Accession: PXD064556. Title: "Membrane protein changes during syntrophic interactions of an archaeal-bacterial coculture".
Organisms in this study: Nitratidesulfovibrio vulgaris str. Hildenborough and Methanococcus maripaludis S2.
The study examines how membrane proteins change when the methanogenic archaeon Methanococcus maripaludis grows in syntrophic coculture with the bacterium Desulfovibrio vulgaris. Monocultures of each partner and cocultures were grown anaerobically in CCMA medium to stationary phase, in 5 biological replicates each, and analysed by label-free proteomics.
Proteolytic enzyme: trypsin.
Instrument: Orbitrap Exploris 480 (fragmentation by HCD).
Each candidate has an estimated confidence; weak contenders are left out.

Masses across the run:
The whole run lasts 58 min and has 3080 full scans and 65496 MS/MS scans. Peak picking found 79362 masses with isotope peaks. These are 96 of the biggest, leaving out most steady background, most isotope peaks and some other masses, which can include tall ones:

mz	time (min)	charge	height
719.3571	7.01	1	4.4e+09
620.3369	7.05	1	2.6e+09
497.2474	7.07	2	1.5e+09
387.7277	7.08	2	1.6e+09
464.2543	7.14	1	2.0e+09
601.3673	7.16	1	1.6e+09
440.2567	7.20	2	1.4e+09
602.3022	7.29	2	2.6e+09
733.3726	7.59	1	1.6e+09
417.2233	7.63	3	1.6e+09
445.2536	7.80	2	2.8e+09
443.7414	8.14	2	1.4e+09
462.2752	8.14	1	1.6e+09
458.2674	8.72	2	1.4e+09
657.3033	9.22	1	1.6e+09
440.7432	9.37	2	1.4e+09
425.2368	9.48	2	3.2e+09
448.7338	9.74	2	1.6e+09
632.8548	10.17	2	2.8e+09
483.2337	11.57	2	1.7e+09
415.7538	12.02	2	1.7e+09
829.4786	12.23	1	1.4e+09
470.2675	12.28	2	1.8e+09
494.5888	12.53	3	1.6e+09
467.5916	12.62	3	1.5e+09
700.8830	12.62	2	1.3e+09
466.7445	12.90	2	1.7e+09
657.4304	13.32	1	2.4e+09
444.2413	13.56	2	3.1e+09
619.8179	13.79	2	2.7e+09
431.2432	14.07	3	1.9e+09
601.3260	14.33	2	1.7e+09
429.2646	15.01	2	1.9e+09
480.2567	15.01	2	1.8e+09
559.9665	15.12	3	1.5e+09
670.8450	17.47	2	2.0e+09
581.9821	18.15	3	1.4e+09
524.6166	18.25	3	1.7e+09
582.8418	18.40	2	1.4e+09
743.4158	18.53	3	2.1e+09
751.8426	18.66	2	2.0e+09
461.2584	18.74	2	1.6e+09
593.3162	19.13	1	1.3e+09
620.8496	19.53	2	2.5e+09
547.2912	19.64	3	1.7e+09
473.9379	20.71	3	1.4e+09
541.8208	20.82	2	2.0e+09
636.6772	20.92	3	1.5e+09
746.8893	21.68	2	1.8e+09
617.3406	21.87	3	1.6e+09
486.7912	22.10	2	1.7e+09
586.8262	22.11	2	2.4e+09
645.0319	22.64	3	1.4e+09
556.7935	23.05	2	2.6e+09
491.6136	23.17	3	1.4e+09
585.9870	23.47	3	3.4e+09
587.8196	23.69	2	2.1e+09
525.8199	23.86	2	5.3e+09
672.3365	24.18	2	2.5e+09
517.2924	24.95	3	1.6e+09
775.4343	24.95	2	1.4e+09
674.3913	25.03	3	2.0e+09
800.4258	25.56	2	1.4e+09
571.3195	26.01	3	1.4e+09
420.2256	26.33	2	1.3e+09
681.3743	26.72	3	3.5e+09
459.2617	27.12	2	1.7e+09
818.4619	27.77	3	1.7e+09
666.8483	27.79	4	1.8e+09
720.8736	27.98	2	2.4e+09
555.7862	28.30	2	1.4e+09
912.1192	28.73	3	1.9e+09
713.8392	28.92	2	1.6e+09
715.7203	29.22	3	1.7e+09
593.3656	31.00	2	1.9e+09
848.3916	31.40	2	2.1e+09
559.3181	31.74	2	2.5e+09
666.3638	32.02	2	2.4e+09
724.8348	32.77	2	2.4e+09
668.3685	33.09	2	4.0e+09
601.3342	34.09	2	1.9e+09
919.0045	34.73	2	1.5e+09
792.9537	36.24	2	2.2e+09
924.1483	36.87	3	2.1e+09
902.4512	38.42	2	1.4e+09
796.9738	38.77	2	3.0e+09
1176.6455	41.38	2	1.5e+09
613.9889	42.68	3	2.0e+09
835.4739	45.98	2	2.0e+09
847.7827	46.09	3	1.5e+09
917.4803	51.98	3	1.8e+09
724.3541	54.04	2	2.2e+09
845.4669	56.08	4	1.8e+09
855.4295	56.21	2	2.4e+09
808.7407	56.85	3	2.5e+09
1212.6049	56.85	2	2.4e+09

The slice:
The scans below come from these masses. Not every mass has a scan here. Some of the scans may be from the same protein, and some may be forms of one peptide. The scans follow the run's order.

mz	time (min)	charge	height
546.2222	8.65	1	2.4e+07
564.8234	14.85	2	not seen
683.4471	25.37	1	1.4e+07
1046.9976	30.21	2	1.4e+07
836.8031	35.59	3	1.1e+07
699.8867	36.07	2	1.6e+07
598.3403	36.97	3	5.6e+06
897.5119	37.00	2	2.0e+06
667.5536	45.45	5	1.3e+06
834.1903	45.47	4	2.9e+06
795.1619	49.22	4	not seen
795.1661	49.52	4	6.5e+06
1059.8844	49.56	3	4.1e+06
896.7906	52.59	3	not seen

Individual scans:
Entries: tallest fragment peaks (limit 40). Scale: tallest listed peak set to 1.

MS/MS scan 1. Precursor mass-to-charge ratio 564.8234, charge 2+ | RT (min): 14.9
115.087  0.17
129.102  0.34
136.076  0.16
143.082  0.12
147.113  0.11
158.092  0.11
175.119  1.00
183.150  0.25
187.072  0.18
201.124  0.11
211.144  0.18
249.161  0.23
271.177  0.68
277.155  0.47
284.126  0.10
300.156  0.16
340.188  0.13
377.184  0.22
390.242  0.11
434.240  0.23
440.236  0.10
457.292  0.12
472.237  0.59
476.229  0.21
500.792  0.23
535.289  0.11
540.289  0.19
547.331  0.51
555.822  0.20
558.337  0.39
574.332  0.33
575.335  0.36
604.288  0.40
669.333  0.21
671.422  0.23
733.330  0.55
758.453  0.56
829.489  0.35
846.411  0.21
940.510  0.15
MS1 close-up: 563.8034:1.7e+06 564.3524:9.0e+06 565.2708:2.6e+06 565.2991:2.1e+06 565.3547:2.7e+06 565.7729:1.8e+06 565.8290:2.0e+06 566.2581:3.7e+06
Putative peptide: EGLASITGRPK
P(correct): 99%
Source protein: Type 2 DNA topoisomerase 6 subunit B (top6B, Q6LYK2)
Peak assignments:
- y1-H2O, 129.102
- y1, 147.113
- b2, 187.072
- b3, 300.156
- b9-H2O²⁺, 434.240
- y4, 457.292
- prec-H2O²⁺, 555.822
- y5, 558.337
- y6, 671.422
- y7, 758.453
- y8, 829.489

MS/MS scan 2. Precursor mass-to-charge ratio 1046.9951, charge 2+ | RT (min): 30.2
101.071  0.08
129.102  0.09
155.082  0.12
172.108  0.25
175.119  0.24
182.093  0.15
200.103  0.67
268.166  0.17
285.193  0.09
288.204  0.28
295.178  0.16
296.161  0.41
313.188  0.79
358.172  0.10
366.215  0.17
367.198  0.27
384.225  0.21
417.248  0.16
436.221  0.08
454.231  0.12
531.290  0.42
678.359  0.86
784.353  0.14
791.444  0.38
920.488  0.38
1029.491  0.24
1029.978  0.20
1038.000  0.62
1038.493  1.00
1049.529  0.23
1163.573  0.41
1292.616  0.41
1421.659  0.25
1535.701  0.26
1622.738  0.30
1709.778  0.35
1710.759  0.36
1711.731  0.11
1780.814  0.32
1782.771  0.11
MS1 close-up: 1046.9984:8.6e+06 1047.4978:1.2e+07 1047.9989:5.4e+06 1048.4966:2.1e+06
Putative peptide: QAIASSNEENEEIFNEIR
P(correct): 99%
Source protein: Type 2 DNA topoisomerase 6 subunit B (top6B, Q6LYK2)
Peak assignments:
- a1, 101.071
- a2, 172.108
- y1, 175.119
- b2-H2O, 182.093
- b2, 200.103
- a3, 285.193
- y2, 288.204
- b3-H2O, 295.178
- b3-NH3, 296.161
- b3, 313.188
- b4-H2O, 366.215
- b4-NH3, 367.198
- b4, 384.225
- y3, 417.248
- b5-NH3, 454.231
- y4, 531.290
- y5, 678.359
- b8-NH3, 784.353
- y6, 791.444
- y7, 920.488
- prec-H2O²⁺, 1038.000
- prec-H2O²⁺ 13C, 1038.493
- y8, 1049.529
- y9, 1163.573
- y10, 1292.616
- y11, 1421.659
- y12, 1535.701
- y13, 1622.738
- y14, 1709.778
- y15, 1780.814

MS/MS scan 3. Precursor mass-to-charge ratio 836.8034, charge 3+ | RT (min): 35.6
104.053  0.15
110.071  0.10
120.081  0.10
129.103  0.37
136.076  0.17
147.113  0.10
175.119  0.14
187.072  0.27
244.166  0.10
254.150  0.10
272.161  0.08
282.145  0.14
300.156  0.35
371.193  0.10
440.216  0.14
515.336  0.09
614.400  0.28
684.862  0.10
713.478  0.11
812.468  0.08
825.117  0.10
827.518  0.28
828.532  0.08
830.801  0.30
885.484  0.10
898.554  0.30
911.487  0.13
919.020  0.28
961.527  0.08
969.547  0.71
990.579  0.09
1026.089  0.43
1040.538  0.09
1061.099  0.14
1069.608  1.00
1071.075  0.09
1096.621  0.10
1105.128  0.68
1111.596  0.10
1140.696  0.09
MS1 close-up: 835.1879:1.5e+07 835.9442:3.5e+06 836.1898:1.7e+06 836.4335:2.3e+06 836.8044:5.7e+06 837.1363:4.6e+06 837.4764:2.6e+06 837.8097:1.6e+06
Putative peptide: EGLASITGRPKEEIEANVVNLLR
P(correct): 99%
Source protein: Type 2 DNA topoisomerase 6 subunit B (top6B, Q6LYK2)
Peak assignments:
- y1, 175.119
- b2, 187.072
- a3, 272.161
- b3-H2O, 282.145
- b3, 300.156
- b4, 371.193
- b5-H2O, 440.216
- y4, 515.336
- y5, 614.400
- b13²⁺, 684.862
- y6, 713.478
- y14²⁺, 812.468
- y7, 827.518
- prec-H2O³⁺, 830.801
- b9, 885.484
- y8, 898.554
- y16²⁺, 919.020
- y17²⁺, 969.547
- y18²⁺, 1026.089
- y19-NH3²⁺, 1061.099
- y19²⁺, 1069.608
- y20-NH3²⁺, 1096.621
- y20²⁺, 1105.128
- y10, 1140.696

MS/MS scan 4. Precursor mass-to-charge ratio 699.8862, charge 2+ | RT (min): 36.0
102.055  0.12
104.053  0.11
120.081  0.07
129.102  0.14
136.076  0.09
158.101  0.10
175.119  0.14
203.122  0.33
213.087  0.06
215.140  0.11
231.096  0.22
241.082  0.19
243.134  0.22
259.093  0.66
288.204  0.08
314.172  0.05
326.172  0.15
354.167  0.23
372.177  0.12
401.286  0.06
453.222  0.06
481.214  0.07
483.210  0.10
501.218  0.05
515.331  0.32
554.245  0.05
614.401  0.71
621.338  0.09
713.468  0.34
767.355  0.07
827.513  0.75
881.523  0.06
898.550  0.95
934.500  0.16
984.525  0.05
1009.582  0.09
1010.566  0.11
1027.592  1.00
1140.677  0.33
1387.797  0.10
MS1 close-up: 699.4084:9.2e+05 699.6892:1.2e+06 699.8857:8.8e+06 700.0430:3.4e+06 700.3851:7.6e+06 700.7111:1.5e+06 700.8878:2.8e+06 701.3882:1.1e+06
Relative to scan 3, the neutral mass is about 1109.63 Da lighter. Shared peaks include scan 3's y1, y4, y5, y6, y7, y8 and y10.
Putative peptide: EEIEANVVNLLR
P(correct): 99%
Source protein: Type 2 DNA topoisomerase 6 subunit B (top6B, Q6LYK2)
Peak assignments:
- a1, 102.055
- y1, 175.119
- internal-EI-CO, 215.140
- a2, 231.096
- b2-H2O, 241.082
- internal-EI, 243.134
- b2, 259.093
- y2, 288.204
- internal-IEA, 314.172
- b3-H2O, 354.167
- b3, 372.177
- y3, 401.286
- b4-H2O, 483.210
- b4, 501.218
- y4, 515.331
- b5-H2O, 554.245
- y5, 614.401
- y6, 713.468
- b7-H2O, 767.355
- y7, 827.513
- y8-NH3, 881.523
- y8, 898.550
- y9-H2O, 1009.582
- y9-NH3, 1010.566
- y9, 1027.592
- y10, 1140.677

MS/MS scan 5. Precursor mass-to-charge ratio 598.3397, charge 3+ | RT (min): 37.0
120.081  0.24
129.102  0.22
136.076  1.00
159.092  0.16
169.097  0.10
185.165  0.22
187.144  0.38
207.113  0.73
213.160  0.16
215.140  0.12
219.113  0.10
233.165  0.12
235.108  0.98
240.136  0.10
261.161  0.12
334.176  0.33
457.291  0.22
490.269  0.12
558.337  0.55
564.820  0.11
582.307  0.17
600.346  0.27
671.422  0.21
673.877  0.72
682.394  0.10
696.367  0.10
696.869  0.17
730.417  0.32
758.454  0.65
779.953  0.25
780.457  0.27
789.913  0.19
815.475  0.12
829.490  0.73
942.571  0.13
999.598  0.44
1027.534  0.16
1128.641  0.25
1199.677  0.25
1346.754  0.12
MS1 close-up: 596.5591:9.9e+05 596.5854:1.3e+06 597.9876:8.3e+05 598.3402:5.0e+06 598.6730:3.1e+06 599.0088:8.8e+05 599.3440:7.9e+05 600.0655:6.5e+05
Against scan 1, this peptide measures about 664.37 Da heavier. The peaks in common include scan 1's y4, y5, y6, y7 and y8.
Putative peptide: YAVIFAEGLASITGRPK
P(correct): 99%
Source protein: Type 2 DNA topoisomerase 6 subunit B (top6B, Q6LYK2)
Peak assignments:
- imm F, 120.081
- y1-H2O, 129.102
- imm Y, 136.076
- internal-VI-CO, 185.165
- internal-IT-CO, 187.144
- a2, 207.113
- internal-VI, 213.160
- internal-IT, 215.140
- internal-FA, 219.113
- internal-IF-CO, 233.165
- b2, 235.108
- internal-IF, 261.161
- b3, 334.176
- y4, 457.291
- y5, 558.337
- y11²⁺, 564.820
- y12²⁺, 600.346
- y6, 671.422
- y13²⁺, 673.877
- y14²⁺, 730.417
- y7, 758.454
- y15²⁺, 779.953
- y15²⁺ 13C, 780.457
- y16²⁺, 815.475
- y8, 829.490
- y9, 942.571
- y10, 999.598
- y11, 1128.641
- y12, 1199.677
- y13, 1346.754

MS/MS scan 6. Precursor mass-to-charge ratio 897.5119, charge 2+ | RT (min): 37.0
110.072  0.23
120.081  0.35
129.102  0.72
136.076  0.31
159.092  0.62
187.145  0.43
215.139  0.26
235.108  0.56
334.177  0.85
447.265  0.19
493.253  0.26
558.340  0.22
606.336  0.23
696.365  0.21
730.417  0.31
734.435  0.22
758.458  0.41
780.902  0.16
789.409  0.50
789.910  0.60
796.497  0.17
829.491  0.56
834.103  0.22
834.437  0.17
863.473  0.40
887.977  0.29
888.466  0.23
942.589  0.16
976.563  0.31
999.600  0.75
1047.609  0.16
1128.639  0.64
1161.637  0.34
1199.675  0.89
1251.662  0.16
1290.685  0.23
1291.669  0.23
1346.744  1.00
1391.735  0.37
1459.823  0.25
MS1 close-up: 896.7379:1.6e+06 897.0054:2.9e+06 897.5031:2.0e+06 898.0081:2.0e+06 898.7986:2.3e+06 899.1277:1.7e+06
Putative peptide: YAVIFAEGLASITGRPK with an M+1 precursor
P(correct): 99%
Source protein: Type 2 DNA topoisomerase 6 subunit B (top6B, Q6LYK2)
Peak assignments:
- imm F, 120.081
- y1-H2O, 129.102
- imm Y, 136.076
- internal-IT-CO, 187.145
- internal-IT, 215.139
- b2, 235.108
- b3, 334.177
- b4, 447.265
- y5, 558.340
- y14²⁺, 730.417
- y7, 758.458
- y8, 829.491
- y9, 942.589
- y10, 999.600
- y11, 1128.639
- y12, 1199.675
- y13, 1346.744
- y14, 1459.823

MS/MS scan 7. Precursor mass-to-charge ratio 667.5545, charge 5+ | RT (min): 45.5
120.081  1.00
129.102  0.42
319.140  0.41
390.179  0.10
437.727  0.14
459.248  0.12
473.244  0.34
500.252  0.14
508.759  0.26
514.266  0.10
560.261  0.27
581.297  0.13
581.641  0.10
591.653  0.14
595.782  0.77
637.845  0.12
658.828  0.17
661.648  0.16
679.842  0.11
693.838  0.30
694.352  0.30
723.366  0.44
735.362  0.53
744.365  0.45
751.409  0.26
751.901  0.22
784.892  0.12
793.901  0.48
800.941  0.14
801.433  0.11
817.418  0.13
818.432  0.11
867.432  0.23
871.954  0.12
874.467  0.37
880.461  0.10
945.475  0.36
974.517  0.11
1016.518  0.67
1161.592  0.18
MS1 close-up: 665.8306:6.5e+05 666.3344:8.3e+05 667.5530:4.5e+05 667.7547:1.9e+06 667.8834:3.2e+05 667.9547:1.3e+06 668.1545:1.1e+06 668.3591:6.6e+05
Putative peptide: RYGLRNDEDAPVTVFVNLISTHIPYTSAGK
P(correct): 90%
Source protein: Type 2 DNA topoisomerase 6 subunit B (top6B, Q6LYK2)
Peak assignments:
- imm F, 120.081
- y1-H2O, 129.102
- b4-NH3, 473.244
- b9²⁺, 560.261
- y11²⁺, 581.297
- b10²⁺, 595.782
- y12²⁺, 637.845
- b12²⁺, 693.838
- y7, 723.366
- b13-H2O²⁺, 735.362
- b13²⁺, 744.365
- y14²⁺, 751.409
- b14-H2O²⁺, 784.892
- b14²⁺, 793.901
- y15²⁺, 800.941
- y8-H2O, 818.432
- b15²⁺, 867.432
- y16²⁺, 874.467
- y18²⁺, 974.517
- y11, 1161.592

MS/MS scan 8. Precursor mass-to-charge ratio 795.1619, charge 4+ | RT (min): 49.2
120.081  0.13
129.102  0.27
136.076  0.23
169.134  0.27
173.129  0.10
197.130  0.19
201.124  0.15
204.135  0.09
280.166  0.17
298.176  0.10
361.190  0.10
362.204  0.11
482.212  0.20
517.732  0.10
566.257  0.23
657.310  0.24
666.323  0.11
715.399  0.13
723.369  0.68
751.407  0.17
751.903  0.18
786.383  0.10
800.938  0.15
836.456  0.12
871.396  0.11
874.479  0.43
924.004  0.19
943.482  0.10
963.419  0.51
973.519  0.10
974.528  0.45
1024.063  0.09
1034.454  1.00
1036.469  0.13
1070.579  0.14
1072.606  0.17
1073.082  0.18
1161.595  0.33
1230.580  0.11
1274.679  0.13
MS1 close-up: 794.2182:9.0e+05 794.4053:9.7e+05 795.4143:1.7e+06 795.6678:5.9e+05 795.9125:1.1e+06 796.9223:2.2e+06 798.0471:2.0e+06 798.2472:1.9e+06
Against scan 7, this peptide measures about 156.12 Da lighter. Recurring here: that scan's y7, y11, y14²⁺, y15²⁺, y16²⁺ and y18²⁺. Shifted by that mass, divided by the ion's charge: scan 7's b9²⁺ to 482.212 (b8²⁺ here), b10²⁺ to 517.732 (b9²⁺ here).
Putative peptide: YGLRNDEDAPVTVFVNLISTHIPYTSAGK
P(correct): 99%
Source protein: Type 2 DNA topoisomerase 6 subunit B (top6B, Q6LYK2)
Peak assignments:
- imm F, 120.081
- y1-H2O, 129.102
- imm Y, 136.076
- internal-PV-CO, 169.134
- internal-VT-CO, 173.129
- internal-PV, 197.130
- internal-VT, 201.124
- y2, 204.135
- internal-PVT-H2O, 280.166
- internal-PVT, 298.176
- internal-FVN, 361.190
- y4, 362.204
- b8²⁺, 482.212
- b9²⁺, 517.732
- b10²⁺, 566.257
- b12-H2O²⁺, 657.310
- b12²⁺, 666.323
- y20³⁺, 715.399
- y7, 723.369
- y14²⁺, 751.407
- y14²⁺ 13C, 751.903
- y15²⁺, 800.938
- y8, 836.456
- y16²⁺, 874.479
- y17²⁺, 924.004
- b17-H2O²⁺, 943.482
- b8, 963.419
- y9, 973.519
- y18²⁺, 974.528
- y19²⁺, 1024.063
- b9, 1034.454
- y20²⁺, 1072.606
- y11, 1161.595
- b11, 1230.580
- y12, 1274.679

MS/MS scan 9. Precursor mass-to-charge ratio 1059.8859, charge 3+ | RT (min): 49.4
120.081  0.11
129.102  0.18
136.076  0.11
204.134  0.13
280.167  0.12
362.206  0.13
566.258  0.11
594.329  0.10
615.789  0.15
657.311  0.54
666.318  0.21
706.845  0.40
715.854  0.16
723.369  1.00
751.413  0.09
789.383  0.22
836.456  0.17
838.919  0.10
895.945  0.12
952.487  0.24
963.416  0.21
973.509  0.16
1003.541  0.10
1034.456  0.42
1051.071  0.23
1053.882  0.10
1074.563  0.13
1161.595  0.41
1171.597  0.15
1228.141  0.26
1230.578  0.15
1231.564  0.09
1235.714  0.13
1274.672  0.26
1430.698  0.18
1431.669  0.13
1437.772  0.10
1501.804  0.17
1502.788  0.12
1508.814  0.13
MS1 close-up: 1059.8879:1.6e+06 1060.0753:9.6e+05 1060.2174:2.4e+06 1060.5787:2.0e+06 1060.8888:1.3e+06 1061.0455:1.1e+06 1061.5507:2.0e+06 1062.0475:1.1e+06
Same neutral mass as scan 8, in a different charge state and at about the same time. Shared peaks include that scan's y2, y4, y7, y8, y9, y11, y12 and y14²⁺.
Putative peptide: YGLRNDEDAPVTVFVNLISTHIPYTSAGK
P(correct): 99%
Source protein: Type 2 DNA topoisomerase 6 subunit B (top6B, Q6LYK2)
Peak assignments:
- imm F, 120.081
- y1-H2O, 129.102
- imm Y, 136.076
- y2, 204.134
- y4, 362.206
- b10²⁺, 566.258
- b11²⁺, 615.789
- b12-H2O²⁺, 657.311
- b12²⁺, 666.318
- b13-H2O²⁺, 706.845
- b13²⁺, 715.854
- y7, 723.369
- y14²⁺, 751.413
- b14²⁺, 789.383
- y8, 836.456
- b15²⁺, 838.919
- b16²⁺, 895.945
- b17²⁺, 952.487
- b8, 963.416
- y9, 973.509
- b9, 1034.456
- prec-H2O³⁺, 1053.882
- y10, 1074.563
- y11, 1161.595
- b21²⁺, 1171.597
- b22²⁺, 1228.141
- b11, 1230.578
- y12, 1274.672
- b13, 1430.698
- y14, 1501.804

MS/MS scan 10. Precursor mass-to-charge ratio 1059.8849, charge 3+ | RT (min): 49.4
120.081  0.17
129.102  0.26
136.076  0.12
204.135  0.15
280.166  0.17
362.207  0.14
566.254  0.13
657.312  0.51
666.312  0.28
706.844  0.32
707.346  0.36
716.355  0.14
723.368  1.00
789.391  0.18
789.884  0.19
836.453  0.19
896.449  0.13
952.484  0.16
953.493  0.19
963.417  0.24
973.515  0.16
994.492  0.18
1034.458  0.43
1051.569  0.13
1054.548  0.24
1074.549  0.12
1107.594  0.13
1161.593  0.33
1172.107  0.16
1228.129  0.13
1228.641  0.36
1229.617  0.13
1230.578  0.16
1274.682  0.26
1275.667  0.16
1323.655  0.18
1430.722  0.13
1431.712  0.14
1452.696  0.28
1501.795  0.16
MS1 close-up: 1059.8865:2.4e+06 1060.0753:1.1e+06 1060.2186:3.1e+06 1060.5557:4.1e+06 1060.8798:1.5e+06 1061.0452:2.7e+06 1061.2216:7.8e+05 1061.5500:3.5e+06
Same precursor as scan 9 and at about the same time. The peaks in common include scan 9's y4, y7, y8, y9, y10, y11, y12 and y14.
Putative peptide: YGLRNDEDAPVTVFVNLISTHIPYTSAGK
P(correct): 99%
Source protein: Type 2 DNA topoisomerase 6 subunit B (top6B, Q6LYK2)
Peak assignments:
- imm F, 120.081
- y1-H2O, 129.102
- imm Y, 136.076
- y2, 204.135
- y4, 362.207
- b10²⁺, 566.254
- b12-H2O²⁺, 657.312
- b12²⁺, 666.312
- b13-H2O²⁺, 706.844
- b13-NH3²⁺, 707.346
- y7, 723.368
- b14²⁺, 789.391
- y8, 836.453
- b17²⁺, 952.484
- b8, 963.417
- y9, 973.515
- b9, 1034.458
- y10, 1074.549
- y11, 1161.593
- b22²⁺, 1228.129
- b22²⁺ 13C, 1228.641
- b11, 1230.578
- y12, 1274.682
- y14, 1501.795

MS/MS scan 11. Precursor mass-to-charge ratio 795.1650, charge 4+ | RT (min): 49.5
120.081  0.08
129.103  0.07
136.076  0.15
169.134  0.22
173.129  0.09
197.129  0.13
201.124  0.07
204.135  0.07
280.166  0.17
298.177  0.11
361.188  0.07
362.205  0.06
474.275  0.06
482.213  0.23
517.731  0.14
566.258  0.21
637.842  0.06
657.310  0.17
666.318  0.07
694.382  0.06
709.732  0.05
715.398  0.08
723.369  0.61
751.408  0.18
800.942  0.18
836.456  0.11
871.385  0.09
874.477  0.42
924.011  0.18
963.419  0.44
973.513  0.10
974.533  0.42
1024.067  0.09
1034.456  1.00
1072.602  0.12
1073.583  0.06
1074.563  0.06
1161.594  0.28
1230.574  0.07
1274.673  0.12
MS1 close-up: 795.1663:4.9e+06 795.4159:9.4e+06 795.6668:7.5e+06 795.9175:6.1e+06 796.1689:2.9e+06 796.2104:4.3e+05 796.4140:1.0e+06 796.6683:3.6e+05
Same neutral mass as scan 10, in a different charge state and at about the same time. Shared peaks include scan 10's y2, y4, y7, y8, y9, y10, y11 and y12.
Putative peptide: YGLRNDEDAPVTVFVNLISTHIPYTSAGK
P(correct): 99%
Source protein: Type 2 DNA topoisomerase 6 subunit B (top6B, Q6LYK2)
Peak assignments:
- imm F, 120.081
- y1-H2O, 129.103
- imm Y, 136.076
- internal-PV-CO, 169.134
- internal-VT-CO, 173.129
- internal-PV, 197.129
- internal-VT, 201.124
- y2, 204.135
- internal-PVT-H2O, 280.166
- internal-PVT, 298.177
- internal-FVN, 361.188
- y4, 362.205
- internal-FVNL, 474.275
- b8²⁺, 482.213
- b9²⁺, 517.731
- b10²⁺, 566.258
- y12²⁺, 637.842
- b12-H2O²⁺, 657.310
- b12²⁺, 666.318
- y13²⁺, 694.382
- y20³⁺, 715.398
- y7, 723.369
- y14²⁺, 751.408
- y15²⁺, 800.942
- y8, 836.456
- y16²⁺, 874.477
- y17²⁺, 924.011
- b8, 963.419
- y9, 973.513
- y18²⁺, 974.533
- y19²⁺, 1024.067
- b9, 1034.456
- y20²⁺, 1072.602
- y10, 1074.563
- y11, 1161.594
- b11, 1230.574
- y12, 1274.673

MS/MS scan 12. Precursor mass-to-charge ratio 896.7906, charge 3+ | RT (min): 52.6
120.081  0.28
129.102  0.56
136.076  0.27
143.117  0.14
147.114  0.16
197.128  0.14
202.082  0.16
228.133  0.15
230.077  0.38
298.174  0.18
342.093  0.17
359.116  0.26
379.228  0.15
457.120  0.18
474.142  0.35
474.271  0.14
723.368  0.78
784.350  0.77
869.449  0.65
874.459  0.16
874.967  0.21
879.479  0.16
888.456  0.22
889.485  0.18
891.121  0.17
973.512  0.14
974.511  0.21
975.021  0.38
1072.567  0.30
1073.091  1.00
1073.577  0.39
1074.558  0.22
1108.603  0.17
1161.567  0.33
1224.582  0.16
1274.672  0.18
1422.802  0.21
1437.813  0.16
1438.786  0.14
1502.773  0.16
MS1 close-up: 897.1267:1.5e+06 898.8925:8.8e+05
Relative to scan 8, this peptide measures about 489.27 Da lighter. Shared peaks include scan 8's y7, y9, y12 and y16²⁺. Moved by the same mass: scan 8's b8 to 474.142 (b4 here).
Putative peptide: NDEDAPVTVFVNLISTHIPYTSAGK
P(correct): 90%
Source protein: Type 2 DNA topoisomerase 6 subunit B (top6B, Q6LYK2)
Peak assignments:
- imm F, 120.081
- y1-H2O, 129.102
- imm Y, 136.076
- y1, 147.114
- a2, 202.082
- b2, 230.077
- internal-PVT, 298.174
- b3-NH3, 342.093
- b3, 359.116
- b4-NH3, 457.120
- b4, 474.142
- internal-FVNL, 474.271
- y7, 723.368
- y16²⁺, 874.459
- y16²⁺ 13C, 874.967
- prec-NH3³⁺, 891.121
- y9, 973.512
- b18-H2O²⁺, 974.511
- b18-H2O²⁺ 13C, 975.021
- y10, 1074.558
- y11, 1161.567
- y12, 1274.672

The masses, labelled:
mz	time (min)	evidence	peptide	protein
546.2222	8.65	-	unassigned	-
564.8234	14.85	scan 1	EGLASITGRPK	top6B
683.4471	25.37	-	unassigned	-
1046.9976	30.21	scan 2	QAIASSNEENEEIFNEIR	top6B
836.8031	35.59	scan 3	EGLASITGRPKEEIEANVVNLLR	top6B
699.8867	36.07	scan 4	EEIEANVVNLLR	top6B
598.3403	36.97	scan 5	YAVIFAEGLASITGRPK	top6B
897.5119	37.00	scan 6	YAVIFAEGLASITGRPK with an M+1 precursor	top6B
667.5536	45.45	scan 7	RYGLRNDEDAPVTVFVNLISTHIPYTSAGK	top6B
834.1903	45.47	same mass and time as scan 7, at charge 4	RYGLRNDEDAPVTVFVNLISTHIPYTSAGK	top6B
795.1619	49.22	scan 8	YGLRNDEDAPVTVFVNLISTHIPYTSAGK	top6B
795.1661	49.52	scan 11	YGLRNDEDAPVTVFVNLISTHIPYTSAGK	top6B
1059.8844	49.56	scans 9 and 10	YGLRNDEDAPVTVFVNLISTHIPYTSAGK	top6B
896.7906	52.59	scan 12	NDEDAPVTVFVNLISTHIPYTSAGK	top6B

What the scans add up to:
- Scans 1, 2, 3, 4, 5, 6, 7, 8, 9, 10, 11 and 12: 8 peptides of Type 2 DNA topoisomerase 6 subunit B (top6B, Q6LYK2). These scans cover residues 556-603 and 636-664 of its 664 residues.